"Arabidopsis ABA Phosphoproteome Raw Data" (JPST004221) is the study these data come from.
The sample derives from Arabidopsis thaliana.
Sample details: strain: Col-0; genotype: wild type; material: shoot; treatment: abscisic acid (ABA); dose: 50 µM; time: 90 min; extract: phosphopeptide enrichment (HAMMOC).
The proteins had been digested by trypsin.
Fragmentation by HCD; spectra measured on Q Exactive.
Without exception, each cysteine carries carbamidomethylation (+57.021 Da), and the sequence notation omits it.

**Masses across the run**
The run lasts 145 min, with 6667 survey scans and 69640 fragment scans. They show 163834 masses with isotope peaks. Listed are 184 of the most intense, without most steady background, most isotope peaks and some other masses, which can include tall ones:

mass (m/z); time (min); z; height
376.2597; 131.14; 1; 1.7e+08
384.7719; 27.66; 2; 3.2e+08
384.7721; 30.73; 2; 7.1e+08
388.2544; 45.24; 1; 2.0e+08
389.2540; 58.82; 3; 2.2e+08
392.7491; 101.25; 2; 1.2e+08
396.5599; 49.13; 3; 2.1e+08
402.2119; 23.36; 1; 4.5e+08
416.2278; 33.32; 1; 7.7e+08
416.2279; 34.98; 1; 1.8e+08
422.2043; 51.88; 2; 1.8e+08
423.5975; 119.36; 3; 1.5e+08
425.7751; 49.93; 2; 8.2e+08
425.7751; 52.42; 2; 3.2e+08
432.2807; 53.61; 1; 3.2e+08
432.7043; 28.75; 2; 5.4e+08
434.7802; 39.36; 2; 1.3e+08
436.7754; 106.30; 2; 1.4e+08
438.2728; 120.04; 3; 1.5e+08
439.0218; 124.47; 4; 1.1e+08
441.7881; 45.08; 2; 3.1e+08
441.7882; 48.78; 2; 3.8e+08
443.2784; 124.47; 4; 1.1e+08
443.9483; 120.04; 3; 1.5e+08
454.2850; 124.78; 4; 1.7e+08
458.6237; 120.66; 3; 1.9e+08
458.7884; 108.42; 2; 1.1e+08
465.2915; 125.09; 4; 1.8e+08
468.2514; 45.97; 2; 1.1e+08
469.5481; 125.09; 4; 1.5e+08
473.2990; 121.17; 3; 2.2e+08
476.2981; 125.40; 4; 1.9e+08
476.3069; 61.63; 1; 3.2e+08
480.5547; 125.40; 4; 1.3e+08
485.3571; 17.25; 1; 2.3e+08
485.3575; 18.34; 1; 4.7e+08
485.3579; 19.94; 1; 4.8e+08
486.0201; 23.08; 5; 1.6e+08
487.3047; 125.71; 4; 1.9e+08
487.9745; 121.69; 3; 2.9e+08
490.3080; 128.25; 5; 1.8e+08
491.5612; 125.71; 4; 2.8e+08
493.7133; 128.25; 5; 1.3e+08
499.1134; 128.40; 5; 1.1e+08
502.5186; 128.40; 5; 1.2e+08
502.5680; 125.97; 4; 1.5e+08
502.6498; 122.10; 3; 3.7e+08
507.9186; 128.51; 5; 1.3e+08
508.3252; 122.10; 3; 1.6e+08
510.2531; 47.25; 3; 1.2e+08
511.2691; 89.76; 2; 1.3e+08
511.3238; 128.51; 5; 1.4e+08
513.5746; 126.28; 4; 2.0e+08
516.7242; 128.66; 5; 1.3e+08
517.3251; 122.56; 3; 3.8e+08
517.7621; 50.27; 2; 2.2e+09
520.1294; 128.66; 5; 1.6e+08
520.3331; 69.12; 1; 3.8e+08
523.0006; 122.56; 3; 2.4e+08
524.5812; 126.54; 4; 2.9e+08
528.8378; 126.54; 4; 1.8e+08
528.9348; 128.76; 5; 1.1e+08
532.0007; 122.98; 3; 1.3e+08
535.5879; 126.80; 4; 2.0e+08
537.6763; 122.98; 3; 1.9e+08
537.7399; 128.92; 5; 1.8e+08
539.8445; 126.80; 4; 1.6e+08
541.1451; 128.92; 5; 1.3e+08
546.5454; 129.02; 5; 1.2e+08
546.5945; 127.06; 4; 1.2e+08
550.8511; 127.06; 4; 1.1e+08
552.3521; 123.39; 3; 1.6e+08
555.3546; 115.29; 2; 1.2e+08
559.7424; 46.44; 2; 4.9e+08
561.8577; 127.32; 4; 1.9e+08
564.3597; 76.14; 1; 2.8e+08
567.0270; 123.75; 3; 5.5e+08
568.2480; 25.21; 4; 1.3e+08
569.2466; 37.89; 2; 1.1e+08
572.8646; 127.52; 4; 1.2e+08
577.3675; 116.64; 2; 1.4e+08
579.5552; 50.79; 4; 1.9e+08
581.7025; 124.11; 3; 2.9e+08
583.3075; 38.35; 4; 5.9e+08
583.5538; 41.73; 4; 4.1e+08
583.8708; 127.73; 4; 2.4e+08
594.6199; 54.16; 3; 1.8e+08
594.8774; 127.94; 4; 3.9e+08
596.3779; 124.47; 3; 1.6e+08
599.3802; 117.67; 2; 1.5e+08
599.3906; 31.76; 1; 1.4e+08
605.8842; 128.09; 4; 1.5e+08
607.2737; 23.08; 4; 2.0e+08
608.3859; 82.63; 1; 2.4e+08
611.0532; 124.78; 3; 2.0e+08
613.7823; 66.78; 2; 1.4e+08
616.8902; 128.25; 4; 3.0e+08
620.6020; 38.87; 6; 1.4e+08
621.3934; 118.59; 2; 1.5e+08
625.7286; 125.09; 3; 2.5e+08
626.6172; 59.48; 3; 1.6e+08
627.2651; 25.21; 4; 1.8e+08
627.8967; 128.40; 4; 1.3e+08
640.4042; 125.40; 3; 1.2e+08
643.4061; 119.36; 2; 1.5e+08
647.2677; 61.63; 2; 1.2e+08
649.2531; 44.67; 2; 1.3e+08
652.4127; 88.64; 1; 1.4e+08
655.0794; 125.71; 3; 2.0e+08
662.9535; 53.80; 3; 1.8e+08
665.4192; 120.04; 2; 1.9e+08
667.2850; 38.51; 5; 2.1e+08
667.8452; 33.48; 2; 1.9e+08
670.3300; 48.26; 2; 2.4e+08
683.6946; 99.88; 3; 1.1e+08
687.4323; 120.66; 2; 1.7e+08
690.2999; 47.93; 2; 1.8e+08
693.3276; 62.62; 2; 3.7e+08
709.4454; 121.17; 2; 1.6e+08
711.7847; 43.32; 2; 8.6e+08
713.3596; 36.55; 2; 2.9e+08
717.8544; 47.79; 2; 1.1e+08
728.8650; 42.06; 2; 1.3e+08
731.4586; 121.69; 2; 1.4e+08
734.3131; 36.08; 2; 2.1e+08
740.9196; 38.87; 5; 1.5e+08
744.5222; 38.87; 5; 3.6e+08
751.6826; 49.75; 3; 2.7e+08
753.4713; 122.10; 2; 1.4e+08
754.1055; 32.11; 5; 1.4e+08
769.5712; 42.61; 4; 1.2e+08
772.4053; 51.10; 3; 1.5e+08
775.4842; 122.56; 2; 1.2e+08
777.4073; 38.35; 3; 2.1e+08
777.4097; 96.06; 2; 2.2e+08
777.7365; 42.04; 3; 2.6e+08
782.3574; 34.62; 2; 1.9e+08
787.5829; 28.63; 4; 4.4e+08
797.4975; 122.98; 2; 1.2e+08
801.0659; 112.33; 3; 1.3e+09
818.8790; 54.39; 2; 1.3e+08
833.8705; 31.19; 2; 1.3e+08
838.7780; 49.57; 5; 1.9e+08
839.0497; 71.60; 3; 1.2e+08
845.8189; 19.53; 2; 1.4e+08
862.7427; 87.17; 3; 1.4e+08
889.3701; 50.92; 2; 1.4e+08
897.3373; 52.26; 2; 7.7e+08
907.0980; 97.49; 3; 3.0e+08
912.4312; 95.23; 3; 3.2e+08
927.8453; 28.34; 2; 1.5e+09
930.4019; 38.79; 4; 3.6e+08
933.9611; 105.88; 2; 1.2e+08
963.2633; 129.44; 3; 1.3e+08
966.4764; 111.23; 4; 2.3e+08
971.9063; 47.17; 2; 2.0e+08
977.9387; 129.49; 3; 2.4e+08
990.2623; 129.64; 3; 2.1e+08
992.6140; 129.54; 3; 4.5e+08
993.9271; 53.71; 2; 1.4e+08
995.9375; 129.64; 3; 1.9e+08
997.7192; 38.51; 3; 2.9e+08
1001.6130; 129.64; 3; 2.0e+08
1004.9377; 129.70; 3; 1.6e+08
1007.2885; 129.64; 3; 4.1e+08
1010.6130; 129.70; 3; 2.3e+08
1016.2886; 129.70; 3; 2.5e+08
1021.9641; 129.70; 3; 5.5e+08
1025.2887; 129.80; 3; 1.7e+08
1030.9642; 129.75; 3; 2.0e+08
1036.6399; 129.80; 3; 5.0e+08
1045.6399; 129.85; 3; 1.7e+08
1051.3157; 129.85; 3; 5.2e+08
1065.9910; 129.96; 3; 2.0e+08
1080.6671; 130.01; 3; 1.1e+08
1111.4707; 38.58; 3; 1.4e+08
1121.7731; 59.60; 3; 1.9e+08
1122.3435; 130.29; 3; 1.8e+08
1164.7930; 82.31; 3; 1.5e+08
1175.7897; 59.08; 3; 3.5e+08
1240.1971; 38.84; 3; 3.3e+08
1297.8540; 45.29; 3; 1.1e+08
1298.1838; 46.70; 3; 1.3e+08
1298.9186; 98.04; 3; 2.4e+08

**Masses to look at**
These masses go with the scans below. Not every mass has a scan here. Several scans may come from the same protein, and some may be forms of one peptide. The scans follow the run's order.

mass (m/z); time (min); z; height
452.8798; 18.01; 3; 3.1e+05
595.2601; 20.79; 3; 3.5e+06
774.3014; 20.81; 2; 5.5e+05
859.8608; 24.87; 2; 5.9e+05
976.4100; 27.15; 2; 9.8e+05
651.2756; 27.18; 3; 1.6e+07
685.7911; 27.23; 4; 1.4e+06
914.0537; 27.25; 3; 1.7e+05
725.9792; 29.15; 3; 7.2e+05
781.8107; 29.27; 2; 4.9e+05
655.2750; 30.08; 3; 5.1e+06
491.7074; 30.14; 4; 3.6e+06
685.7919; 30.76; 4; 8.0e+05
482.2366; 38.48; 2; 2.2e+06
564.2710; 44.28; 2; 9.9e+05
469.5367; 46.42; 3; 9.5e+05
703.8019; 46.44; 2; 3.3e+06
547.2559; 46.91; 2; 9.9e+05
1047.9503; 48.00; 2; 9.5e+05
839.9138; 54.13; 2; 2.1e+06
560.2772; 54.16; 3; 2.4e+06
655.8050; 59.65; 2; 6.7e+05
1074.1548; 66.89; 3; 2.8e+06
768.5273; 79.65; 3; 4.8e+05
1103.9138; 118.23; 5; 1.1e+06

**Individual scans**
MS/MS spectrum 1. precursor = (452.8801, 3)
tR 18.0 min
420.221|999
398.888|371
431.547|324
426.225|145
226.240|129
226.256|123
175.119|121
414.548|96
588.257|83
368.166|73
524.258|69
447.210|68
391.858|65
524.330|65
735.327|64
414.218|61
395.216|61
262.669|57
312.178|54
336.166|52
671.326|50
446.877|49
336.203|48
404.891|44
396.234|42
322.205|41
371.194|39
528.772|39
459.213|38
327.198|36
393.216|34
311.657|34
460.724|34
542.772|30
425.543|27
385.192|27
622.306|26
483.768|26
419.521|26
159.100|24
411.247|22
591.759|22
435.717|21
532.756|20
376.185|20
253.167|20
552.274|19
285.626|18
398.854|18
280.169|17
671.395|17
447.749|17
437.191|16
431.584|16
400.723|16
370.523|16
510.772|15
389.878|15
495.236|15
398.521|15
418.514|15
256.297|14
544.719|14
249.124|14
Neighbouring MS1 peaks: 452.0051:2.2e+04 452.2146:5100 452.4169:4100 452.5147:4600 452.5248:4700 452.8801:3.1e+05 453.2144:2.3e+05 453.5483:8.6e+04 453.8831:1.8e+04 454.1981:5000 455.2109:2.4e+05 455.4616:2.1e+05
Peaks accounted for: [(175.119, "y1 +R"), (312.178, "y2 +H"), (459.213, "y3 +M(ox)"), (588.257, "y4 +E"), (735.327, "y5 +F"), (368.166, "y5^2"), (460.724, "y7^2 +GK"), (437.191, "b3 +IRS(ph)"), (622.306, "b5 +GK"), (311.657, "b5^2"), (385.192, "b6^2 +F"), (591.759, "b9^2 +EM(ox)H"), (395.216, "y3-CH4SO"), (524.258, "y4-CH4SO"), (285.626, "y4-H2O^2"), (671.326, "y5-CH4SO"), (336.166, "y5-CH4SO^2"), (495.236, "y8-H3PO4^2"), (253.167, "b2-NH3"), (396.234, "b4-H3PO4"), (524.330, "b5-H3PO4"), (262.669, "b5-H3PO4^2"), (671.395, "b6-H3PO4"), (336.203, "b6-H3PO4^2"), (376.185, "b6-H2O^2"), (400.723, "b7-H3PO4^2"), (542.772, "b9-H3PO4^2"), (420.221, "precursor-H3PO4^3"), (431.547, "precursor-CH4SO^3"), (446.877, "precursor-H2O^3"), (447.210, "precursor-H2O^3 13C")]
Ranked matches:
* IRS(ph)GKFEM(ox)HR (99%)

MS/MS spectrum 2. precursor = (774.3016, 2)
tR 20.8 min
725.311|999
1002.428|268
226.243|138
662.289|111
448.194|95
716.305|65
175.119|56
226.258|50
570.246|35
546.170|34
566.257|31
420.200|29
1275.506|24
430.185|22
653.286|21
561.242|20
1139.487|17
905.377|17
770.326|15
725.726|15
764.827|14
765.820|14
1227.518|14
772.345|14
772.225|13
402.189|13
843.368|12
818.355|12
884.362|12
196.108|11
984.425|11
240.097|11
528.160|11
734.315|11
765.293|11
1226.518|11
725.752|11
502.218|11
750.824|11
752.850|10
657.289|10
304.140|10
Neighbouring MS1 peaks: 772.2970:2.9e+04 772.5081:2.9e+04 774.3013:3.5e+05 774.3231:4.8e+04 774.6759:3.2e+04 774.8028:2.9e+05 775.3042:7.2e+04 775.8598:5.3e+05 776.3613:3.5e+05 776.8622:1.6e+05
Peaks accounted for: [(175.119, "y1 +R"), (566.257, "y4 +EFD"), (905.377, "y7 +SHD"), (1002.428, "y8 +P"), (1139.487, "y9 +H"), (570.246, "y9^2"), (1226.518, "y10 +S"), (662.289, "y11^2 +P"), (546.170, "b5"), (984.425, "y8-H2O"), (561.242, "y9-H2O^2"), (653.286, "y11-H2O^2"), (448.194, "b5-H3PO4"), (528.160, "b5-H2O"), (884.362, "b9-H3PO4"), (1275.506, "b12-H3PO4"), (725.311, "precursor-H3PO4^2"), (765.293, "precursor-H2O^2"), (1227.518, "y10 13C")]
Ranked matches:
* GS(ph)PSHPSHDEFDR (98%)

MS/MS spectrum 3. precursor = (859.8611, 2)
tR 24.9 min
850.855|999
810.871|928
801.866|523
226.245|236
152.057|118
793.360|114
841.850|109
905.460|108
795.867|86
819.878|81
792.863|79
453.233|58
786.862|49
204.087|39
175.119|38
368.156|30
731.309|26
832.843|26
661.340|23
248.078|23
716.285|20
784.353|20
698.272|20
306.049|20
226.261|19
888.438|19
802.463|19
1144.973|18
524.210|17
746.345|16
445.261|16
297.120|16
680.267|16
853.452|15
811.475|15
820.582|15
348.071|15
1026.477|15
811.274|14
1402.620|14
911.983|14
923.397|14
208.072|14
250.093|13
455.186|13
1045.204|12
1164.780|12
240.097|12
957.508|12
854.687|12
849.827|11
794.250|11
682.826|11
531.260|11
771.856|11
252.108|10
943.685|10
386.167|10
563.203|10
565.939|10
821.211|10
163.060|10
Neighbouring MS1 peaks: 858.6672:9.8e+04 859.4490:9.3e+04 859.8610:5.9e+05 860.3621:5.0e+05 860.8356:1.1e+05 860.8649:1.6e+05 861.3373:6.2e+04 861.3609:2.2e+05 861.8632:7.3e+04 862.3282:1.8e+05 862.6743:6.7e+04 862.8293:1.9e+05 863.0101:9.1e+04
Peaks accounted for: [(175.119, "y1 +R"), (445.261, "y3 +NR"), (661.340, "y5 +SE"), (905.460, "y7 +PF"), (453.233, "y7^2"), (731.309, "y13^2"), (386.167, "b4"), (888.438, "y7-NH3"), (531.260, "y9-H3PO4^2"), (746.345, "y14-H3PO4^2"), (240.097, "b2-H2O"), (297.120, "b3-H2O"), (368.156, "b4-H2O"), (455.186, "b5-H2O"), (716.285, "b8-H3PO4"), (810.871, "precursor-H3PO4^2"), (850.855, "precursor-H2O^2")]
Ranked matches:
* EQGASSSS(ph)PFSENRR (85%)
* EQGASSS(ph)SPFSENRR (10%)

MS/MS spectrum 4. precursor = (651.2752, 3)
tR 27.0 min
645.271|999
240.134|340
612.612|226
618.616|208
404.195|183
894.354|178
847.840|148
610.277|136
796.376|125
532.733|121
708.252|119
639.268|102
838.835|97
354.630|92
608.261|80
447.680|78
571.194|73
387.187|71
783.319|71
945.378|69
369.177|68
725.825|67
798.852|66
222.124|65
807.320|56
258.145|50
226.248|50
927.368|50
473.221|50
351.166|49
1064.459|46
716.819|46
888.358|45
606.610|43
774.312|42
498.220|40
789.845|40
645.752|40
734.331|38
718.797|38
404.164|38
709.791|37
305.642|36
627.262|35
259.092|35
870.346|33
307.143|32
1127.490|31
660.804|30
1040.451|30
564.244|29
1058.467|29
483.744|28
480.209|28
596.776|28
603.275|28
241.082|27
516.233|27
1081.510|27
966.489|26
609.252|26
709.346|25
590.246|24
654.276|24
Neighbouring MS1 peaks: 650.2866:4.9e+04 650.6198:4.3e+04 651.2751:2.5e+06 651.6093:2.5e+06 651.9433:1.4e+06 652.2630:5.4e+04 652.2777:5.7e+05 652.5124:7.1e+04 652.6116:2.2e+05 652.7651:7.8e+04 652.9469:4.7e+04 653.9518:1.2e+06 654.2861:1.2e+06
Peaks accounted for: [(307.143, "y2 +CK"), (404.195, "y3 +P"), (571.194, "y4 +S(ph)"), (708.252, "y5 +H"), (354.630, "y5^2"), (807.320, "y6 +V"), (404.164, "y6^2"), (894.354, "y7 +S"), (447.680, "y7^2"), (1064.459, "y9 +GL"), (532.733, "y9^2"), (590.246, "y10^2 +D"), (654.276, "y11^2 +Q"), (718.797, "y12^2 +E"), (783.319, "y13^2 +E"), (847.840, "y14^2 +E"), (608.261, "y15^3 +K"), (258.145, "b2 +EK"), (387.187, "b3 +E"), (516.233, "b4 +E"), (645.271, "b5 +E"), (888.358, "b7 +QD"), (945.378, "b8 +G"), (1058.467, "b9 +L"), (473.221, "y4-H3PO4"), (610.277, "y5-H3PO4"), (305.642, "y5-H3PO4^2"), (709.346, "y6-H3PO4"), (796.376, "y7-H3PO4"), (966.489, "y9-H3PO4"), (483.744, "y9-H3PO4^2"), (1081.510, "y10-H3PO4"), (709.791, "y12-H2O^2"), (734.331, "y13-H3PO4^2"), (774.312, "y13-H2O^2"), (798.852, "y14-H3PO4^2"), (838.835, "y14-H2O^2"), (240.134, "b2-H2O"), (369.177, "b3-H2O"), (498.220, "b4-H2O"), (627.262, "b5-H2O"), (870.346, "b7-H2O"), (927.368, "b8-H2O"), (1040.451, "b9-H2O"), (1127.490, "b10-H2O"), (564.244, "b10-H2O^2"), (725.825, "b13-H3PO4^2"), (618.616, "precursor-H3PO4^3"), (241.082, "internal-EE-H2O"), (259.092, "internal-EE")]
Ranked matches:
* EKEEEQDGLSVHS(ph)PCK (99%)

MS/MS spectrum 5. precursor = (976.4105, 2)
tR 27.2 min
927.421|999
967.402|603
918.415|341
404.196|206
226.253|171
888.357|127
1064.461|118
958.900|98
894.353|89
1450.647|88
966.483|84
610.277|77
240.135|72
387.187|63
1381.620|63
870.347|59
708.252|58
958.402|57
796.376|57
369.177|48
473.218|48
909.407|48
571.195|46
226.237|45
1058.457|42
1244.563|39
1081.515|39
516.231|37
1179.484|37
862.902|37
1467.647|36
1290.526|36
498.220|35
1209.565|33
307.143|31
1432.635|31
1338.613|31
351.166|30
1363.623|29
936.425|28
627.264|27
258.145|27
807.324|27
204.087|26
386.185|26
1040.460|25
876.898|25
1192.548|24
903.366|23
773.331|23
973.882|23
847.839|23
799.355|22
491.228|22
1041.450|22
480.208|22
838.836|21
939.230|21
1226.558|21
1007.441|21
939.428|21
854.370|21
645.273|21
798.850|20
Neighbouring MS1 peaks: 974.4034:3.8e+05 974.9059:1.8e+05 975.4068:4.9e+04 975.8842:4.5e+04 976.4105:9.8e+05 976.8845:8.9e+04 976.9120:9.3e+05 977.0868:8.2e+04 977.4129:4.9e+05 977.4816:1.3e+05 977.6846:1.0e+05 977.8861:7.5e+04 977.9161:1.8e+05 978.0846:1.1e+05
The same neutral mass as scan 4, at another charge and at about the same time. Shared peaks include scan 4's y2, y3, y4, y5, y6, y7, y9 and y14^2.
Peaks accounted for: [(307.143, "y2 +CK"), (404.196, "y3 +P"), (571.195, "y4 +S(ph)"), (708.252, "y5 +H"), (807.324, "y6 +V"), (894.353, "y7 +S"), (1007.441, "y8 +L"), (1064.461, "y9 +G"), (1179.484, "y10 +D"), (847.839, "y14^2"), (258.145, "b2 +EK"), (387.187, "b3 +E"), (516.231, "b4 +E"), (645.273, "b5 +E"), (773.331, "b6 +Q"), (888.357, "b7 +D"), (1058.457, "b9 +GL"), (1244.563, "b11 +SV"), (1381.620, "b12 +H"), (386.185, "y3-H2O"), (473.218, "y4-H3PO4"), (610.277, "y5-H3PO4"), (796.376, "y7-H3PO4"), (966.483, "y9-H3PO4"), (1081.515, "y10-H3PO4"), (1209.565, "y11-H3PO4"), (1290.526, "y11-NH3"), (1338.613, "y12-H3PO4"), (1467.647, "y13-H3PO4"), (798.850, "y14-H3PO4^2"), (838.836, "y14-H2O^2"), (862.902, "y15-H3PO4^2"), (240.135, "b2-H2O"), (369.177, "b3-H2O"), (498.220, "b4-H2O"), (627.264, "b5-H2O"), (870.347, "b7-H2O"), (1040.460, "b9-H2O"), (1226.558, "b11-H2O"), (1363.623, "b12-H2O"), (1450.647, "b13-H3PO4"), (854.370, "b15-H3PO4^2"), (927.421, "precursor-H3PO4^2"), (967.402, "precursor-H2O^2"), (799.355, "y14-H3PO4^2 13C")]
Ranked matches:
* EKEEEQDGLSVHS(ph)PCK (99%)

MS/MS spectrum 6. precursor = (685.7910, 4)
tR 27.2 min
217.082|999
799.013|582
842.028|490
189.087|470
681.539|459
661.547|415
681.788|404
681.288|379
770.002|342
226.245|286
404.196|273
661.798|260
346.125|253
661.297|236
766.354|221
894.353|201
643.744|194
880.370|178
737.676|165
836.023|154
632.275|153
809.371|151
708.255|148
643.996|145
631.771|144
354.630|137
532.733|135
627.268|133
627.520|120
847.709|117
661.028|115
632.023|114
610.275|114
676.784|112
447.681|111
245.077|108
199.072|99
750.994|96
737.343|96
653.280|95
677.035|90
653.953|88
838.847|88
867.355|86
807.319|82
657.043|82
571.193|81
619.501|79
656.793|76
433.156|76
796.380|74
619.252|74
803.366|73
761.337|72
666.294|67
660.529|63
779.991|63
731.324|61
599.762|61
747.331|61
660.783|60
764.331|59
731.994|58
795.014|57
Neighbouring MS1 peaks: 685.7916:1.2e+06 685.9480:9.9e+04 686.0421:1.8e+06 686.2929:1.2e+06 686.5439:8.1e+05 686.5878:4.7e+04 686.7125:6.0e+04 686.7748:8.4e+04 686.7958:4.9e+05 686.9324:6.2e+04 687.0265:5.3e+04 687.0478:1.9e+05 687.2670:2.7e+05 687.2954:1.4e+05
Compared with scan 5, the neutral mass is about 788.33 Da heavier. Shared peaks include that scan's y3, y4, y5, y6 and y7.
Peaks accounted for: [(404.196, "y3 +PCK"), (571.193, "y4 +S(ph)"), (708.255, "y5 +H"), (354.630, "y5^2"), (807.319, "y6 +V"), (894.353, "y7 +S"), (447.681, "y7^2"), (532.733, "y9^2 +GL"), (731.994, "y19^3"), (750.994, "y20^3 +G"), (770.002, "y21^3 +G"), (799.013, "y22^3 +S"), (842.028, "y23^3 +E"), (631.771, "y23^4"), (880.370, "y24^3 +D"), (660.529, "y24^4"), (217.082, "b2 +TD"), (346.125, "b3 +E"), (433.156, "b4 +S"), (838.847, "b16^2"), (867.355, "b17^2 +G"), (610.275, "y5-H3PO4"), (796.380, "y7-H3PO4"), (199.072, "b2-H2O"), (189.087, "a2"), (661.297, "precursor-H3PO4^4"), (681.288, "precursor-H2O^4"), (681.539, "precursor-NH3^4"), (245.077, "internal-DE"), (632.023, "y23^4 13C"), (632.275, "y23^4 13C2"), (660.783, "y24^4 13C"), (661.028, "y24^4 13C2"), (661.547, "precursor-H3PO4^4 13C"), (661.798, "precursor-H3PO4^4 13C2"), (681.788, "precursor-NH3^4 13C")]
Ranked matches:
* TDESGGGGKEKEEEQDGLSVHS(ph)PCK (99%)

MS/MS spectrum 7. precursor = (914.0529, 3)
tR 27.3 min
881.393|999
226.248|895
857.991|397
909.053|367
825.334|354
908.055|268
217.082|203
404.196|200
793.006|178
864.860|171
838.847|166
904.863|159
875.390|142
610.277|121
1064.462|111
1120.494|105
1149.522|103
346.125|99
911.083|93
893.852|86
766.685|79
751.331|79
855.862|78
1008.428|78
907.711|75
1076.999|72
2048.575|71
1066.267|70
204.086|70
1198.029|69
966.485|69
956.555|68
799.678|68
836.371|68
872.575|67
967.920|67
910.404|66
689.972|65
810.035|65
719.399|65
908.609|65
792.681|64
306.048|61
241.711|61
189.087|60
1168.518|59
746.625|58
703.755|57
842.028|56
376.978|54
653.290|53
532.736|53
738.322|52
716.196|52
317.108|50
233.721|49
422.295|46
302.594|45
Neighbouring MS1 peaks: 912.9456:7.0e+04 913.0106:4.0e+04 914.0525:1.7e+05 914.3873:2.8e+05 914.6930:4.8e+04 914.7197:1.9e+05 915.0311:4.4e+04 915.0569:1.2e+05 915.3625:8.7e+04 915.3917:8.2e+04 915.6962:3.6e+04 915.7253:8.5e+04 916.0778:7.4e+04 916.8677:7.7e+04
The same neutral mass as scan 6, at another charge and at about the same time. Recurring here: that scan's b2, b3, b16^2, y3, y9^2 and y23^3.
Peaks accounted for: [(404.196, "y3 +PCK"), (1064.462, "y9"), (532.736, "y9^2"), (1198.029, "y22^2"), (842.028, "y23^3 +E"), (217.082, "b2 +TD"), (346.125, "b3 +E"), (838.847, "b16^2"), (610.277, "y5-H3PO4"), (966.485, "y9-H3PO4"), (1076.999, "y20-H3PO4^2"), (1008.428, "b20-NH3^2"), (1168.518, "b23-H3PO4^2"), (189.087, "a2"), (881.393, "precursor-H3PO4^3"), (908.055, "precursor-H2O^3")]
Ranked matches:
* TDESGGGGKEKEEEQDGLSVHS(ph)PCK (85%)
* other (15%)

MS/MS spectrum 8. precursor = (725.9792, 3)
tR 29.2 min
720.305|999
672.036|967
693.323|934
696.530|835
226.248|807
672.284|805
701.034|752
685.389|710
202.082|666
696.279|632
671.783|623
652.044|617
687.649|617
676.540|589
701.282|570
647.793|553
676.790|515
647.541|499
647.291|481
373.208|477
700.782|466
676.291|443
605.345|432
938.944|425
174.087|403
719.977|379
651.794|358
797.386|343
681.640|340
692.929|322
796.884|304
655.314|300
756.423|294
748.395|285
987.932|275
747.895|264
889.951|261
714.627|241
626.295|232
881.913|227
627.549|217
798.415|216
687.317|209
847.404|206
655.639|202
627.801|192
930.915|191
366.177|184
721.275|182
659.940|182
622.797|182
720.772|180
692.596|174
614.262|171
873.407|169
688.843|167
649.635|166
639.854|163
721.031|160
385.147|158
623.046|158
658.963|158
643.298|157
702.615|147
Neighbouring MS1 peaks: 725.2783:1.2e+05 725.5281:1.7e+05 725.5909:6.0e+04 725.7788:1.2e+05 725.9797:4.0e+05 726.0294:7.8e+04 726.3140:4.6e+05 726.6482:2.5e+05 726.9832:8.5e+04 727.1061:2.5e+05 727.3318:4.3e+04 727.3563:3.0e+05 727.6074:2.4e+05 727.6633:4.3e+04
Peaks accounted for: [(373.208, "y3 +PEK"), (685.389, "y6 +PSK"), (756.423, "y7 +A"), (605.345, "y11^2"), (688.843, "y12^2 +S(ph)"), (796.884, "y14^2 +SE"), (847.404, "y15^2 +T"), (930.915, "y16^2 +S(ph)"), (987.932, "y17^2 +N"), (202.082, "b2 +NS"), (639.854, "y12-H3PO4^2"), (747.895, "y14-H3PO4^2"), (798.415, "y15-H3PO4^2"), (881.913, "y16-H3PO4^2"), (938.944, "y17-H3PO4^2"), (385.147, "b4-H3PO4"), (174.087, "a2"), (693.323, "precursor-H3PO4^3"), (719.977, "precursor-H2O^3"), (720.305, "precursor-NH3^3"), (748.395, "y14-H3PO4^2 13C"), (797.386, "y14^2 13C")]
Ranked matches:
* NSNS(ph)TSES(ph)PIDKAPSKPEK (98%)

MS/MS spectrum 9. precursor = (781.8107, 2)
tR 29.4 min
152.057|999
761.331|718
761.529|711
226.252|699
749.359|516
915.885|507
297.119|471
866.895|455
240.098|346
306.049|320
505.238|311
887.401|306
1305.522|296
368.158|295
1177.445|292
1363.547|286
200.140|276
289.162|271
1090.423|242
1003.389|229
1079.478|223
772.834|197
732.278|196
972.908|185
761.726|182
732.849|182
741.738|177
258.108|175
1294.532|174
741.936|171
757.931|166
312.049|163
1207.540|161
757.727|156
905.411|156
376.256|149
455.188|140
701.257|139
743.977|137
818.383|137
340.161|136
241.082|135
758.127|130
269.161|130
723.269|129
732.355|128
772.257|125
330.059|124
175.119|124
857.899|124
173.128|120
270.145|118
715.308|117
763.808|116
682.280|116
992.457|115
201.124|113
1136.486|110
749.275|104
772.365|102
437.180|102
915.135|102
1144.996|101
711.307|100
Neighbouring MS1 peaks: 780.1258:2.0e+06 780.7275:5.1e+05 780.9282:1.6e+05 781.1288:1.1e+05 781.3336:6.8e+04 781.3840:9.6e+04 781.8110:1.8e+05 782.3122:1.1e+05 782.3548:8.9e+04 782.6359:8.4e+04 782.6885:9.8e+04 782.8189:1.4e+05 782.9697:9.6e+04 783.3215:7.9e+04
Compared with scan 3, this peptide measures about 156.10 Da lighter. The peaks in common include that scan's y1. Shifted by that mass: that scan's y3 to 289.162 (y2 here), y5 to 505.238 (y4 here), y7 to 749.359 (y6 here).
Peaks accounted for: [(175.119, "y1 +R"), (289.162, "y2 +N"), (505.238, "y4 +SE"), (749.359, "y6 +PF"), (1003.389, "y8 +SS(ph)"), (1090.423, "y9 +S"), (1177.445, "y10 +S"), (1305.522, "y12 +GA"), (258.108, "b2 +EQ"), (818.383, "y7-H3PO4"), (905.411, "y8-H3PO4"), (1079.478, "y10-H3PO4"), (1207.540, "y12-H3PO4"), (240.098, "b2-H2O"), (241.082, "b2-NH3"), (297.119, "b3-H2O"), (368.158, "b4-H2O"), (455.188, "b5-H2O")]
Ranked matches:
* EQGASSSS(ph)PFSENR (95%)

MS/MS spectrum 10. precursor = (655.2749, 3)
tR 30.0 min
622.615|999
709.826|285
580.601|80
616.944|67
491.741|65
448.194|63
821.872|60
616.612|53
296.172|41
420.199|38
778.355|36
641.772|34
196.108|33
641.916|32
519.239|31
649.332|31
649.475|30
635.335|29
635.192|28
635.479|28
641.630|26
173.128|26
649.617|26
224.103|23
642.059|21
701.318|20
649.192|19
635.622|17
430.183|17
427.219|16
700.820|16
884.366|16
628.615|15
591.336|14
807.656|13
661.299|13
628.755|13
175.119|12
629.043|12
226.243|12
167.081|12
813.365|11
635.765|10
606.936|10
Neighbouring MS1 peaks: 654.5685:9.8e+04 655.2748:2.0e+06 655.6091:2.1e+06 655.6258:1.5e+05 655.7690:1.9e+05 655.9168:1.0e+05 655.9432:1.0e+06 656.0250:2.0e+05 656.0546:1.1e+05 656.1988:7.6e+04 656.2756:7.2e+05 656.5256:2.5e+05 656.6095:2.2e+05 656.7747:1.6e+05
Peaks accounted for: [(175.119, "y1 +R"), (591.336, "y4 +RYP"), (296.172, "y4^2"), (427.219, "y6^2 +FD"), (491.741, "y7^2 +E"), (661.299, "y10^2 +SHD"), (709.826, "y11^2 +P"), (778.355, "y12^2 +H"), (821.872, "y13^2 +S"), (580.601, "y14^3 +P"), (700.820, "y11-H2O^2"), (701.318, "y11-NH3^2"), (813.365, "y13-NH3^2"), (224.103, "b3-H3PO4"), (448.194, "b5-H3PO4"), (884.366, "b9-H3PO4"), (622.615, "precursor-H3PO4^3")]
Ranked matches:
* GS(ph)PSHPSHDEFDRYPR (95%)

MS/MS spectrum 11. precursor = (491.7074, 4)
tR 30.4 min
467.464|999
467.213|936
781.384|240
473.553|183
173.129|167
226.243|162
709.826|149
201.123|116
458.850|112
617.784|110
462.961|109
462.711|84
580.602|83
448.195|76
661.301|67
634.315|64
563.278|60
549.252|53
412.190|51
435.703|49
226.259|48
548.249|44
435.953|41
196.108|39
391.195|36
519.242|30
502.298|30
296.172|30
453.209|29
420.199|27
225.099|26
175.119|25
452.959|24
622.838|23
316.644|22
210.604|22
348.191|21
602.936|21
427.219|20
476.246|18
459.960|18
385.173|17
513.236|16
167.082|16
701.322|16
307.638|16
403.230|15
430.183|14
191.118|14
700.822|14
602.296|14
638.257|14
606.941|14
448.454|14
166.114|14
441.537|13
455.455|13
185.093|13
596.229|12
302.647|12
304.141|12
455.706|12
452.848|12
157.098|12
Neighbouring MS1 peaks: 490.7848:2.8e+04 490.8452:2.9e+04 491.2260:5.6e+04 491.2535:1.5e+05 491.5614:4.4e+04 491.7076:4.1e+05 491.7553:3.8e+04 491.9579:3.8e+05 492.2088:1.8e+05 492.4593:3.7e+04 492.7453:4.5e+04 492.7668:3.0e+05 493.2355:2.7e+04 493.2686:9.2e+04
Same neutral mass as scan 10, at another charge and at about the same time. The peaks in common include that scan's y1, y4^2, y6^2, y10^2, y11^2 and y14^3.
Peaks accounted for: [(175.119, "y1 +R"), (296.172, "y4^2 +RYP"), (427.219, "y6^2 +FD"), (549.252, "y8^2 +DE"), (617.784, "y9^2 +H"), (412.190, "y9^3"), (661.301, "y10^2 +S"), (709.826, "y11^2 +P"), (473.553, "y11^3"), (519.242, "y12^3 +H"), (548.249, "y13^3 +S"), (580.602, "y14^3 +P"), (435.703, "y14^4"), (700.822, "y11-H2O^2"), (448.195, "b5-H3PO4"), (316.644, "b7-H3PO4^2"), (385.173, "b8-H3PO4^2"), (638.257, "b12-H3PO4^2"), (467.213, "precursor-H3PO4^4"), (157.098, "internal-PS-CO"), (167.082, "internal-PS-H2O"), (185.093, "internal-PS"), (225.099, "internal-SH"), (435.953, "y14^4 13C"), (467.464, "precursor-H3PO4^4 13C"), (701.322, "y11-H2O^2 13C")]
Ranked matches:
* GS(ph)PSHPSHDEFDRYPR (75%)
* GSPS(ph)HPSHDEFDRYPR (20%)

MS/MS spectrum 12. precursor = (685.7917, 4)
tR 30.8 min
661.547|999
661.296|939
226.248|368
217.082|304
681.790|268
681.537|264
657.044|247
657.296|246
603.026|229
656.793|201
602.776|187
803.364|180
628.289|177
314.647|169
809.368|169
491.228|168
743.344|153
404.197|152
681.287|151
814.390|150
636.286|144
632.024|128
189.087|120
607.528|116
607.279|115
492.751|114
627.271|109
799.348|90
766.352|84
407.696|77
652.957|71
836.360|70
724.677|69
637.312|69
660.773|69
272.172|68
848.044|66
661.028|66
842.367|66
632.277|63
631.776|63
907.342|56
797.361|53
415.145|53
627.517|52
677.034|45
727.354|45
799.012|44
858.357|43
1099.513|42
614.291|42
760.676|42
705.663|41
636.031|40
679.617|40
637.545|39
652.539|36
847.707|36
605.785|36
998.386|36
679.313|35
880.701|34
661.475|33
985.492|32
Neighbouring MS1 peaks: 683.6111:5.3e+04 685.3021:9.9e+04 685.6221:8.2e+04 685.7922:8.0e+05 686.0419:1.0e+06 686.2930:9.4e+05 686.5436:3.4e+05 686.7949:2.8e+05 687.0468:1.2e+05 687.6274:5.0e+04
Same precursor as scan 6, but 4 min later. A modification may sit on another residue here, which would move the fragments between the two sites. Shared peaks include scan 6's b2, y3, y22^3 and y23^4.
Peaks accounted for: [(404.197, "y3 +PCK"), (491.228, "y4 +S"), (628.289, "y5 +H"), (314.647, "y5^2"), (727.354, "y6 +V"), (814.390, "y7 +S"), (407.696, "y7^2"), (492.751, "y9^2 +GL"), (1099.513, "y10 +D"), (614.291, "y11^2 +Q"), (743.344, "y13^2 +EE"), (799.012, "y22^3"), (631.776, "y23^4 +E"), (217.082, "b2 +TD"), (907.342, "b17^2"), (797.361, "y7-NH3"), (605.785, "y11-NH3^2"), (799.348, "y14-NH3^2"), (415.145, "b4-H3PO4"), (858.357, "b17-H3PO4^2"), (998.386, "b19-H2O^2"), (189.087, "a2"), (661.296, "precursor-H3PO4^4"), (681.287, "precursor-H2O^4"), (681.537, "precursor-NH3^4"), (632.024, "y23^4 13C"), (632.277, "y23^4 13C2"), (661.547, "precursor-H3PO4^4 13C"), (681.790, "precursor-NH3^4 13C")]
Ranked matches:
* TDES(ph)GGGGKEKEEEQDGLSVHSPCK (95%)

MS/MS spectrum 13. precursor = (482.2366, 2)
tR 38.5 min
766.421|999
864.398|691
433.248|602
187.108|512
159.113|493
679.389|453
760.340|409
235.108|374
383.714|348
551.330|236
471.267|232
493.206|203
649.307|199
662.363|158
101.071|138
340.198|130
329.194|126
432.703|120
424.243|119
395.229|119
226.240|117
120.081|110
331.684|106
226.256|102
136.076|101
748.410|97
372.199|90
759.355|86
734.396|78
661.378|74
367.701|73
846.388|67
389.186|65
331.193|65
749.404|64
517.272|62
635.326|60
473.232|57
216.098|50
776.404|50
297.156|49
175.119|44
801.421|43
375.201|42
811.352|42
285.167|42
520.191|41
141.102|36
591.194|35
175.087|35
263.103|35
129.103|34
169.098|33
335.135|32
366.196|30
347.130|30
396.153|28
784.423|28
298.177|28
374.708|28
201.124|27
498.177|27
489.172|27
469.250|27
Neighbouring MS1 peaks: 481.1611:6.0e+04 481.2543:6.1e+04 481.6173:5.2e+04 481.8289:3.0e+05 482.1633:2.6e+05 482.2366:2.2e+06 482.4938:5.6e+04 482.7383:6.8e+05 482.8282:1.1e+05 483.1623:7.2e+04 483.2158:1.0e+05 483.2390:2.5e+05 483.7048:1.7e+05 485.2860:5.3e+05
Peaks accounted for: [(396.153, "y3 +PS(ph)I"), (493.206, "y4 +P"), (649.307, "y5 +R"), (389.186, "y6^2 +Q"), (864.398, "y7 +S"), (432.703, "y7^2"), (187.108, "b2 +VS"), (471.267, "b4 +QR"), (201.124, "y2-H3PO4"), (298.177, "y3-H3PO4"), (395.229, "y4-H3PO4"), (551.330, "y5-H3PO4"), (679.389, "y6-H3PO4"), (759.355, "y6-H2O"), (760.340, "y6-NH3"), (340.198, "y6-H3PO4^2"), (766.421, "y7-H3PO4"), (846.388, "y7-H2O"), (383.714, "y7-H3PO4^2"), (169.098, "b2-H2O"), (297.156, "b3-H2O"), (734.396, "b7-H3PO4"), (367.701, "b7-H3PO4^2"), (159.113, "a2"), (433.248, "precursor-H3PO4^2"), (473.232, "precursor-H2O^2"), (216.098, "internal-SQ"), (285.167, "internal-QR"), (372.199, "internal-SQR"), (469.250, "internal-SQRP"), (101.071, "Imm-Q")]
Ranked matches:
* VSQRPPS(ph)I (99%)

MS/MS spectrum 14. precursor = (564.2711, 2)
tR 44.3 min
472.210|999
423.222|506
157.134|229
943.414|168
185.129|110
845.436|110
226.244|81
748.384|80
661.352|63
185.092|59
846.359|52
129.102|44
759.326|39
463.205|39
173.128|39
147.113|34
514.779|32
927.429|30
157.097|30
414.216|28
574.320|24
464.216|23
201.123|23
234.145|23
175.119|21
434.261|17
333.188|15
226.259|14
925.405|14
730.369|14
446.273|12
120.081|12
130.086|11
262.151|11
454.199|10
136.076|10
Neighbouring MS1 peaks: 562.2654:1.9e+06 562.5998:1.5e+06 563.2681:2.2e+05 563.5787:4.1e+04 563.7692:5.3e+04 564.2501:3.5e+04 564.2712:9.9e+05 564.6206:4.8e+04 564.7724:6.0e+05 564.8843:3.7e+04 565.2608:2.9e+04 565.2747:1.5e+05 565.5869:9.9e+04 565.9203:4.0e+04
Peaks accounted for: [(147.113, "y1 +K"), (234.145, "y2 +S"), (434.261, "y4 +SL"), (759.326, "y7 +SAS(ph)"), (846.359, "y8 +S"), (943.414, "y9 +P"), (472.210, "y9^2"), (185.129, "b2 +AL"), (129.102, "y1-H2O"), (130.086, "y1-NH3"), (574.320, "y6-H3PO4"), (661.352, "y7-H3PO4"), (748.384, "y8-H3PO4"), (845.436, "y9-H3PO4"), (925.405, "y9-H2O"), (423.222, "y9-H3PO4^2"), (463.205, "y9-H2O^2"), (157.134, "a2"), (157.097, "internal-PS-CO"), (173.128, "internal-SL-CO"), (185.092, "internal-PS"), (201.123, "internal-SL")]
Ranked matches:
* ALPSSAS(ph)SLSK (60%)
* ALPSS(ph)ASSLSK (35%)

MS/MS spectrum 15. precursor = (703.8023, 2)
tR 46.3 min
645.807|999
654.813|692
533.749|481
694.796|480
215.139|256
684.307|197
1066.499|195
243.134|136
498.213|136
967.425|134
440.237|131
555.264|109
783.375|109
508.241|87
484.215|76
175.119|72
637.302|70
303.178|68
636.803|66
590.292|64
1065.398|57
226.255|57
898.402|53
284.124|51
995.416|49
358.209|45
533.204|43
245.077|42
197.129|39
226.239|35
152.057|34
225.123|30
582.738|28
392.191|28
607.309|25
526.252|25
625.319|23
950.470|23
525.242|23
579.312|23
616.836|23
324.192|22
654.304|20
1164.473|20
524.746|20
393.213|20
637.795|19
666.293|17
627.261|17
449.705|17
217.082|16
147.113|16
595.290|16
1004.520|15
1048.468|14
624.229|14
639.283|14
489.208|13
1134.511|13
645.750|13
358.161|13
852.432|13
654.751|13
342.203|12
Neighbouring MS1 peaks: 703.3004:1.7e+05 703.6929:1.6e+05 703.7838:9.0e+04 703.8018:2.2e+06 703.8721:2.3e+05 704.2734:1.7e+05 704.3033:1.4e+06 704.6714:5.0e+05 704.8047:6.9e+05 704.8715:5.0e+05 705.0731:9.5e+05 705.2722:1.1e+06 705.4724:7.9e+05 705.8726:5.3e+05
Peaks accounted for: [(175.119, "y1 +R"), (303.178, "y2 +Q"), (440.237, "y3 +H"), (555.264, "y4 +D"), (684.307, "y5 +E"), (783.375, "y6 +V"), (392.191, "y6^2"), (898.402, "y7 +D"), (449.705, "y7^2"), (1065.398, "y8 +S(ph)"), (533.204, "y8^2"), (1164.473, "y9 +V"), (582.738, "y9^2"), (639.283, "y10^2 +I"), (243.134, "b2 +EI"), (342.203, "b3 +V"), (624.229, "b5 +S(ph)D"), (666.293, "y5-H2O"), (967.425, "y8-H3PO4"), (484.215, "y8-H3PO4^2"), (1066.499, "y9-H3PO4"), (533.749, "y9-H3PO4^2"), (590.292, "y10-H3PO4^2"), (225.123, "b2-H2O"), (324.192, "b3-H2O"), (526.252, "b5-H3PO4"), (625.319, "b6-H3PO4"), (1134.511, "b10-H3PO4"), (215.139, "a2"), (654.813, "precursor-H3PO4^2"), (694.796, "precursor-H2O^2"), (217.082, "internal-ED-CO"), (245.077, "internal-ED")]
Ranked matches:
* EIVS(ph)DVEDHQR (99%)

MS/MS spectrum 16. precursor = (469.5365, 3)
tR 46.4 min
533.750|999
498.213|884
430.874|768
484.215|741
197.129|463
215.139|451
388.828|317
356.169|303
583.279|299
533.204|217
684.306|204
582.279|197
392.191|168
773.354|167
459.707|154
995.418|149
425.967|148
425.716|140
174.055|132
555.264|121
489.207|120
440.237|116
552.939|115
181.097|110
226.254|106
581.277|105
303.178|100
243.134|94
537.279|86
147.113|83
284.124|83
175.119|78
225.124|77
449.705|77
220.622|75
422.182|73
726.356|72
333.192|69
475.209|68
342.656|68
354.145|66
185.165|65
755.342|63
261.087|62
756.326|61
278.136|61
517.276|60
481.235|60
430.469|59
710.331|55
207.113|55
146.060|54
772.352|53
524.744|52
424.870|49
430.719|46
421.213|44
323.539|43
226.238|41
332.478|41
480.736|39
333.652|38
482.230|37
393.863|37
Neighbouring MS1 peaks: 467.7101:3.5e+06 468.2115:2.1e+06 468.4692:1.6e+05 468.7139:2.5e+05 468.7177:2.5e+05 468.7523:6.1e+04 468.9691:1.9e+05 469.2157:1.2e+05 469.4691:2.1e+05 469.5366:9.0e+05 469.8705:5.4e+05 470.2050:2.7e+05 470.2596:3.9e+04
Same neutral mass as scan 15, at another charge and at about the same time. Recurring here: that scan's y1, y2, y3, y4, y5, y6^2, y7^2 and y8^2.
Peaks accounted for: [(175.119, "y1 +R"), (303.178, "y2 +Q"), (440.237, "y3 +H"), (220.622, "y3^2"), (555.264, "y4 +D"), (278.136, "y4^2"), (684.306, "y5 +E"), (342.656, "y5^2"), (392.191, "y6^2 +V"), (449.705, "y7^2 +D"), (533.204, "y8^2 +S(ph)"), (388.828, "y9^3 +V"), (243.134, "b2 +EI"), (333.652, "y5-H2O^2"), (484.215, "y8-H3PO4^2"), (533.750, "y9-H3PO4^2"), (225.124, "b2-H2O"), (215.139, "a2")]
Ranked matches:
* EIVS(ph)DVEDHQR (99%)

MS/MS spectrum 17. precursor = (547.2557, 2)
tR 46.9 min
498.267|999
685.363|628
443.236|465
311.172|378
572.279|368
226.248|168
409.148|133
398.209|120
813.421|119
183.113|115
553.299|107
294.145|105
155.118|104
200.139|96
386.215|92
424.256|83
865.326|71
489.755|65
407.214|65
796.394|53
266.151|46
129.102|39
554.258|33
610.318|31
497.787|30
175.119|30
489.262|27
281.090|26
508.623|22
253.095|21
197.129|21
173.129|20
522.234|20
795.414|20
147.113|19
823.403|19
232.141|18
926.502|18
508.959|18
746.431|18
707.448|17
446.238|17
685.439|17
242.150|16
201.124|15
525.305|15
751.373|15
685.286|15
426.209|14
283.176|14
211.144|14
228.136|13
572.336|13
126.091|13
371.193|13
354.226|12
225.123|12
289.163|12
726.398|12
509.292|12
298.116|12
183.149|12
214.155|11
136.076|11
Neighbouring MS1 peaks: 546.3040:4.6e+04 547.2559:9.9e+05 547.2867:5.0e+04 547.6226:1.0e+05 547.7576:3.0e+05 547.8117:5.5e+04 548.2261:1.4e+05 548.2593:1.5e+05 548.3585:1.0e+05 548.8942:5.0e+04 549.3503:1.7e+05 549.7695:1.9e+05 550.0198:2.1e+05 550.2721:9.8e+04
Peaks accounted for: [(175.119, "y1 +R"), (232.141, "y2 +G"), (289.163, "y3 +G"), (386.215, "y4 +P"), (443.236, "y5 +G"), (572.279, "y6 +E"), (685.363, "y7 +L"), (813.421, "y8 +Q"), (407.214, "y8^2"), (926.502, "y9 +L"), (281.090, "b2 +S(ph)L"), (409.148, "b3 +Q"), (522.234, "b4 +L"), (426.209, "y5-NH3"), (795.414, "y8-H2O"), (796.394, "y8-NH3"), (398.209, "y8-H2O^2"), (183.113, "b2-H3PO4"), (311.172, "b3-H3PO4"), (424.256, "b4-H3PO4"), (553.299, "b5-H3PO4"), (610.318, "b6-H3PO4"), (253.095, "a2"), (498.267, "precursor-H3PO4^2"), (214.155, "internal-LQ-CO"), (242.150, "internal-LQ"), (371.193, "internal-QLE")]
Ranked matches:
* S(ph)LQLEGPGGR (99%)

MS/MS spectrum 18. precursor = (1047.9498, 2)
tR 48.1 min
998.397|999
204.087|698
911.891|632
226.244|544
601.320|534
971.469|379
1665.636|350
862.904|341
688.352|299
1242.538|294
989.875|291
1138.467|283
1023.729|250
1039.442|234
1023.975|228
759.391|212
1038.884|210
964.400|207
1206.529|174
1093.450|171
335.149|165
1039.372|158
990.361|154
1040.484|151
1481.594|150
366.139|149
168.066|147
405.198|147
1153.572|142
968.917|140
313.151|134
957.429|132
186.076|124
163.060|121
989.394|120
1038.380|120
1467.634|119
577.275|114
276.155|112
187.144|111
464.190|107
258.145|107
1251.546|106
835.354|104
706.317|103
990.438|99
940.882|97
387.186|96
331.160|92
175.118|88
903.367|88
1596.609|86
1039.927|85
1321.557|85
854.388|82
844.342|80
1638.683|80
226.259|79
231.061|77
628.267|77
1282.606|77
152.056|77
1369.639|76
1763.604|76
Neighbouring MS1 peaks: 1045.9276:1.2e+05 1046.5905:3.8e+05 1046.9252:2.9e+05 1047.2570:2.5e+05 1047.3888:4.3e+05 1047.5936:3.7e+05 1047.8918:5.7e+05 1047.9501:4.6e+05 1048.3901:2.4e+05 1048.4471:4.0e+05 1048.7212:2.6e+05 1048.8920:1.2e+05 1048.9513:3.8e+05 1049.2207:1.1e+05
Peaks accounted for: [(276.155, "y2 +EK"), (405.198, "y3 +E"), (601.320, "y5 +PV"), (688.352, "y6 +S"), (759.391, "y7 +A"), (971.469, "y9 +PD"), (1138.467, "y10 +S(ph)"), (1251.546, "y11 +I"), (1467.634, "y13 +SE"), (1638.683, "y15 +GN"), (911.891, "y17^2 +PS"), (968.917, "y18^2 +N"), (628.267, "b7"), (844.342, "b9 +SE"), (957.429, "b10 +I"), (258.145, "y2-H2O"), (387.186, "y3-H2O"), (1040.484, "y10-H3PO4"), (1153.572, "y11-H3PO4"), (1282.606, "y12-H3PO4"), (1369.639, "y13-H3PO4"), (862.904, "y17-H3PO4^2"), (903.367, "y17-NH3^2"), (1039.442, "precursor-NH3^2")]
Ranked matches:
* ASNPSGNSEIS(ph)PDASPVEEK (99%)

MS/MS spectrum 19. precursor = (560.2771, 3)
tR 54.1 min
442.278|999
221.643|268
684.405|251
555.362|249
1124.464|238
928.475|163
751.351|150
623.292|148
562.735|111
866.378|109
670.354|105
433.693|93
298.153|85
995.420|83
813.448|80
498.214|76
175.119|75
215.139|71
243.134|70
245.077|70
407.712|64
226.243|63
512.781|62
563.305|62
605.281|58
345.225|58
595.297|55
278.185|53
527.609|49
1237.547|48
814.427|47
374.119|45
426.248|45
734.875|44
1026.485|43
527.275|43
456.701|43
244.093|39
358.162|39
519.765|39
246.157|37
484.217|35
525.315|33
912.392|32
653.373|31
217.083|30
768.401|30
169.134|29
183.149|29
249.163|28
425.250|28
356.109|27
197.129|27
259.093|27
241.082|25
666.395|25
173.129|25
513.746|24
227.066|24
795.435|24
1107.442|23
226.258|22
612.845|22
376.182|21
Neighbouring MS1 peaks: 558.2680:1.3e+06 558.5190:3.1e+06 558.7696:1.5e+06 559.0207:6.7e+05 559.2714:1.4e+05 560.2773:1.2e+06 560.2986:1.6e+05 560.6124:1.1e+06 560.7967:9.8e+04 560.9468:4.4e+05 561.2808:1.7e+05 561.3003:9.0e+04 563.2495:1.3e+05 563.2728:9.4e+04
Peaks accounted for: [(175.119, "y1 +R"), (246.157, "y2 +A"), (345.225, "y3 +V"), (442.278, "y4 +P"), (221.643, "y4^2"), (555.362, "y5 +L"), (278.185, "y5^2"), (684.405, "y6 +E"), (813.448, "y7 +E"), (928.475, "y8 +D"), (623.292, "b5"), (751.351, "b6 +Q"), (376.182, "b6^2"), (866.378, "b7 +D"), (433.693, "b7^2"), (995.420, "b8 +E"), (498.214, "b8^2"), (1124.464, "b9 +E"), (562.735, "b9^2"), (1237.547, "b10 +L"), (425.250, "y4-NH3"), (666.395, "y6-H2O"), (795.435, "y7-H2O"), (519.765, "y9-H2O^2"), (426.248, "b4-H3PO4"), (525.315, "b5-H3PO4"), (605.281, "b5-H2O"), (653.373, "b6-H3PO4"), (768.401, "b7-H3PO4"), (1026.485, "b9-H3PO4"), (1107.442, "b9-NH3"), (513.746, "b9-H3PO4^2"), (595.297, "a5"), (169.134, "internal-PV-CO"), (197.129, "internal-PV"), (215.139, "internal-EL-CO"), (217.083, "internal-DE-CO"), (227.066, "internal-DE-H2O"), (241.082, "internal-EE-H2O"), (243.134, "internal-EL"), (244.093, "internal-QD"), (245.077, "internal-DE"), (259.093, "internal-EE"), (356.109, "internal-DEE-H2O"), (374.119, "internal-DEE")]
Ranked matches:
* LRS(ph)SVQDEELPVAR (70%)
* LRSS(ph)VQDEELPVAR (25%)

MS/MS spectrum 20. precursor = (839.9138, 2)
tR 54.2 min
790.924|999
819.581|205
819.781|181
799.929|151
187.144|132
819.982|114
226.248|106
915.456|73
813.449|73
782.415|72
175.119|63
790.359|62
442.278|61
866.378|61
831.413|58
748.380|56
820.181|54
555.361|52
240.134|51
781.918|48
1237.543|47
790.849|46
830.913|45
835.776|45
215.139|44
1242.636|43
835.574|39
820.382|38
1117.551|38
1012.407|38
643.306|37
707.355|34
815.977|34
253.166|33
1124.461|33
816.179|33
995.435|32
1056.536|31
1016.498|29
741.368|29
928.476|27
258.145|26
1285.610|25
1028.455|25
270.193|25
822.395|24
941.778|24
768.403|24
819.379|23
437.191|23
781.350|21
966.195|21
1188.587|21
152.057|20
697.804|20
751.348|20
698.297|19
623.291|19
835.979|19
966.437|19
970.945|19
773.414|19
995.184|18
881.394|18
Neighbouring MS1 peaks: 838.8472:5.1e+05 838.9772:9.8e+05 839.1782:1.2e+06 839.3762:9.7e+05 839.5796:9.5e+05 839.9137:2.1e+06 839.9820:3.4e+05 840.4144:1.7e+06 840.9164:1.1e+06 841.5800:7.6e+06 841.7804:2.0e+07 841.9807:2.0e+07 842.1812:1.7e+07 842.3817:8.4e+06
Peaks accounted for: [(175.119, "y1 +R"), (442.278, "y4 +PVA"), (555.361, "y5 +L"), (813.449, "y7 +EE"), (928.476, "y8 +D"), (1056.536, "y9 +Q"), (1242.636, "y11 +SV"), (270.193, "b2 +LR"), (437.191, "b3 +S(ph)"), (623.291, "b5 +SV"), (751.348, "b6 +Q"), (866.378, "b7 +D"), (1124.461, "b9 +EE"), (1237.543, "b10 +L"), (253.166, "b2-NH3"), (768.403, "b7-H3PO4"), (790.924, "precursor-H3PO4^2"), (830.913, "precursor-H2O^2"), (831.413, "precursor-H2O^2 13C")]
Ranked matches:
* LRS(ph)SVQDEELPVAR (98%)

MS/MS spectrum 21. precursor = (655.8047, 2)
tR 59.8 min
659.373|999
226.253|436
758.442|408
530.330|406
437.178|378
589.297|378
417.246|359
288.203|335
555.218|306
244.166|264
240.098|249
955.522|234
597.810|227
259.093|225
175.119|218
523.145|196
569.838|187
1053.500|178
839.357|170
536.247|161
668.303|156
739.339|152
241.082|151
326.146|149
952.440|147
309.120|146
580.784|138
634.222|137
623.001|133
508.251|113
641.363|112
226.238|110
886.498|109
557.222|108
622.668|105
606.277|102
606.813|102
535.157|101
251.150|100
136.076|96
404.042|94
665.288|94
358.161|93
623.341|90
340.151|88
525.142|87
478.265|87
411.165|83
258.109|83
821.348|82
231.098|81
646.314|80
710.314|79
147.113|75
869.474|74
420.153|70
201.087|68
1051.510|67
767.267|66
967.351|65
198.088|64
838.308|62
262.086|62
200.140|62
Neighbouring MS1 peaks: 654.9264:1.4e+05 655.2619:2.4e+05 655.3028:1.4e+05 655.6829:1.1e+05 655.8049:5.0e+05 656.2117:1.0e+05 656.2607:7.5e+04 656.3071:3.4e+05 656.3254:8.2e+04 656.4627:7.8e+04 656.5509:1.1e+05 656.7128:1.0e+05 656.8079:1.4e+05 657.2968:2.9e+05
Peaks accounted for: [(175.119, "y1 +R"), (288.203, "y2 +L"), (417.246, "y3 +E"), (530.330, "y4 +L"), (659.373, "y5 +E"), (758.442, "y6 +V"), (886.498, "y7 +Q"), (1053.500, "y8 +S(ph)"), (258.109, "b2 +EQ"), (641.363, "y5-H2O"), (869.474, "y7-NH3"), (955.522, "y8-H3PO4"), (478.265, "y8-H3PO4^2"), (240.098, "b2-H2O"), (241.082, "b2-NH3"), (535.157, "b4-H2O"), (634.222, "b5-H2O"), (606.813, "precursor-H3PO4^2")]
Ranked matches:
* EQS(ph)QVELELR (99%)

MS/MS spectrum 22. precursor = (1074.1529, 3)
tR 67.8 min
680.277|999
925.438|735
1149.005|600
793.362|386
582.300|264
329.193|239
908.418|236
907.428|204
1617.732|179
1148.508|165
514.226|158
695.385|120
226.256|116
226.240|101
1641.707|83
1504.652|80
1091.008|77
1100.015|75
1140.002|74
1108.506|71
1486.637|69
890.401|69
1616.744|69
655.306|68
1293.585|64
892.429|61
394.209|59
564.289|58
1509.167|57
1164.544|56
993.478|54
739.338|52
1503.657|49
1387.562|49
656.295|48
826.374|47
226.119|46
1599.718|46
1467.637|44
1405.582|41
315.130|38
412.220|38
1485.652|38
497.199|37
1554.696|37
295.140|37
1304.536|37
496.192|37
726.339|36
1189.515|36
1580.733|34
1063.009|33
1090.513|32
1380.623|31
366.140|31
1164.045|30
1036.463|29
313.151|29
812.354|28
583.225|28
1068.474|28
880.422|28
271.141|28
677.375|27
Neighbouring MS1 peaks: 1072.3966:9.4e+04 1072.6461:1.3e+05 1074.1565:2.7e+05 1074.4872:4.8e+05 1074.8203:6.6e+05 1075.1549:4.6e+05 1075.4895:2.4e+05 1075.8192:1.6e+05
Peaks accounted for: [(329.193, "y3 +PGR"), (496.192, "y4 +S(ph)"), (583.225, "y5 +S"), (680.277, "y6 +P"), (793.362, "y7 +L"), (892.429, "y8 +V"), (993.478, "y9 +T"), (1108.506, "y10 +D"), (1293.585, "y12 +GQ"), (1380.623, "y13 +S"), (1467.637, "y14 +S"), (1641.707, "y16 +SS"), (1148.508, "y22^2"), (271.141, "b3 +AQA"), (514.226, "b5 +NE"), (739.338, "b7 +PQ"), (826.374, "b8 +S"), (925.438, "b9 +V"), (582.300, "y6-H3PO4"), (695.385, "y7-H3PO4"), (812.354, "y16-H2O^2"), (1140.002, "y22-NH3^2"), (497.199, "b5-NH3"), (907.428, "b9-H2O"), (908.418, "b9-NH3"), (1068.474, "precursor-NH3^3"), (226.119, "internal-PQ"), (295.140, "internal-PQS-H2O"), (313.151, "internal-PQS"), (315.130, "internal-ANE"), (412.220, "internal-PQSV"), (655.306, "internal-PETNNV")]
Ranked matches:
* AQANEPQSVPETNNVSSSSGQDTVLPSS(ph)PGR (95%)

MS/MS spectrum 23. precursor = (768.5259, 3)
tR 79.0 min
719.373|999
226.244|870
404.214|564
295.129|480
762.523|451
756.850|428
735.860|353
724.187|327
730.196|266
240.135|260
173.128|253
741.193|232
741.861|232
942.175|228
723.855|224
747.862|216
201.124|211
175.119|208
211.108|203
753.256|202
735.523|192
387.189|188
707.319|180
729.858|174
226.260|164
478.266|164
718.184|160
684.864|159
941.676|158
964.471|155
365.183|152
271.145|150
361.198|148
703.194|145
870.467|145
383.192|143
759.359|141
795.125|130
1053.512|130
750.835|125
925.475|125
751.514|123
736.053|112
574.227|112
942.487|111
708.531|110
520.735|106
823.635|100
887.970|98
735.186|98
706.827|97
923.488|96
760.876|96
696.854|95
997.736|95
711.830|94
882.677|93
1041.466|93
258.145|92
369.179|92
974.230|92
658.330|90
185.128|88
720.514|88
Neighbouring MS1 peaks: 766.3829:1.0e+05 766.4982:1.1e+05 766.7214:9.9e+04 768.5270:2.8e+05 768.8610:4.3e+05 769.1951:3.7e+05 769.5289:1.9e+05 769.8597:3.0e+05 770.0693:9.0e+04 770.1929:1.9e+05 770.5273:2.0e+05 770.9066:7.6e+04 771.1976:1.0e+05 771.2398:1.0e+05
Peaks accounted for: -
Ranked matches: unassigned

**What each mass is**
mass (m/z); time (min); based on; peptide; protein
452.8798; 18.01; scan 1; IRS(ph)GKFEM(ox)HR; EDR4
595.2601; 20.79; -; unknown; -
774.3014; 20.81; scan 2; GS(ph)PSHPSHDEFDR; EDR4
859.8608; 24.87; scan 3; EQGASSSS(ph)PFSENRR (site uncertain); EDR4
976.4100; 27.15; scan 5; EKEEEQDGLSVHS(ph)PCK; SNS1 (A0A178W650)
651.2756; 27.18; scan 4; EKEEEQDGLSVHS(ph)PCK; SNS1 (A0A178W650)
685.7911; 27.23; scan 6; TDESGGGGKEKEEEQDGLSVHS(ph)PCK; SNS1 (A0A178W650)
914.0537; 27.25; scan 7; TDESGGGGKEKEEEQDGLSVHS(ph)PCK; SNS1 (A0A178W650)
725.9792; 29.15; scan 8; NSNS(ph)TSES(ph)PIDKAPSKPEK; EDR4
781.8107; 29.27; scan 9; EQGASSSS(ph)PFSENR; EDR4
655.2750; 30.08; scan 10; GS(ph)PSHPSHDEFDRYPR; EDR4
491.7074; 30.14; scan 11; GS(ph)PSHPSHDEFDRYPR (site uncertain); EDR4
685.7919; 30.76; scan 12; TDES(ph)GGGGKEKEEEQDGLSVHSPCK; SNS1 (A0A178W650)
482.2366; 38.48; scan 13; VSQRPPS(ph)I; EDR4
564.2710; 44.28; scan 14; ALPSSAS(ph)SLSK (site uncertain); SNS1 (A0A178W650)
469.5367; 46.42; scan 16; EIVS(ph)DVEDHQR; EDR4
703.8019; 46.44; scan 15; EIVS(ph)DVEDHQR; EDR4
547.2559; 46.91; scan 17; S(ph)LQLEGPGGR; EDR4
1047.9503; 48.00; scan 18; ASNPSGNSEIS(ph)PDASPVEEK; EDR4
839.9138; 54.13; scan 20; LRS(ph)SVQDEELPVAR; EDR4
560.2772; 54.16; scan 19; LRS(ph)SVQDEELPVAR (site uncertain); EDR4
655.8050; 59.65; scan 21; EQS(ph)QVELELR; SNS1 (A0A178W650)
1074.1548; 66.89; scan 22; AQANEPQSVPETNNVSSSSGQDTVLPSS(ph)PGR; EDR4
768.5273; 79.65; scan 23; unknown; -
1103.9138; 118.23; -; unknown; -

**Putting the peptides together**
- Scans 1, 2, 3, 8, 9, 10, 11, 13, 15, 16, 17, 18, 19, 20 and 22: 12 peptides of Protein ENHANCED DISEASE RESISTANCE 4 (EDR4, Q9FHK4). These scans cover residues 60-90, 177-196, 279-288, 294-308, 322-331, 359-374, 454-464, 557-589 and 608-615 of its 615 residues.
- Scans 4, 5, 6, 7, 12, 14 and 21: 4 peptides of SNS1 (AXX17_At1g26830, A0A178W650). These scans cover residues 5-50 of its 133 residues.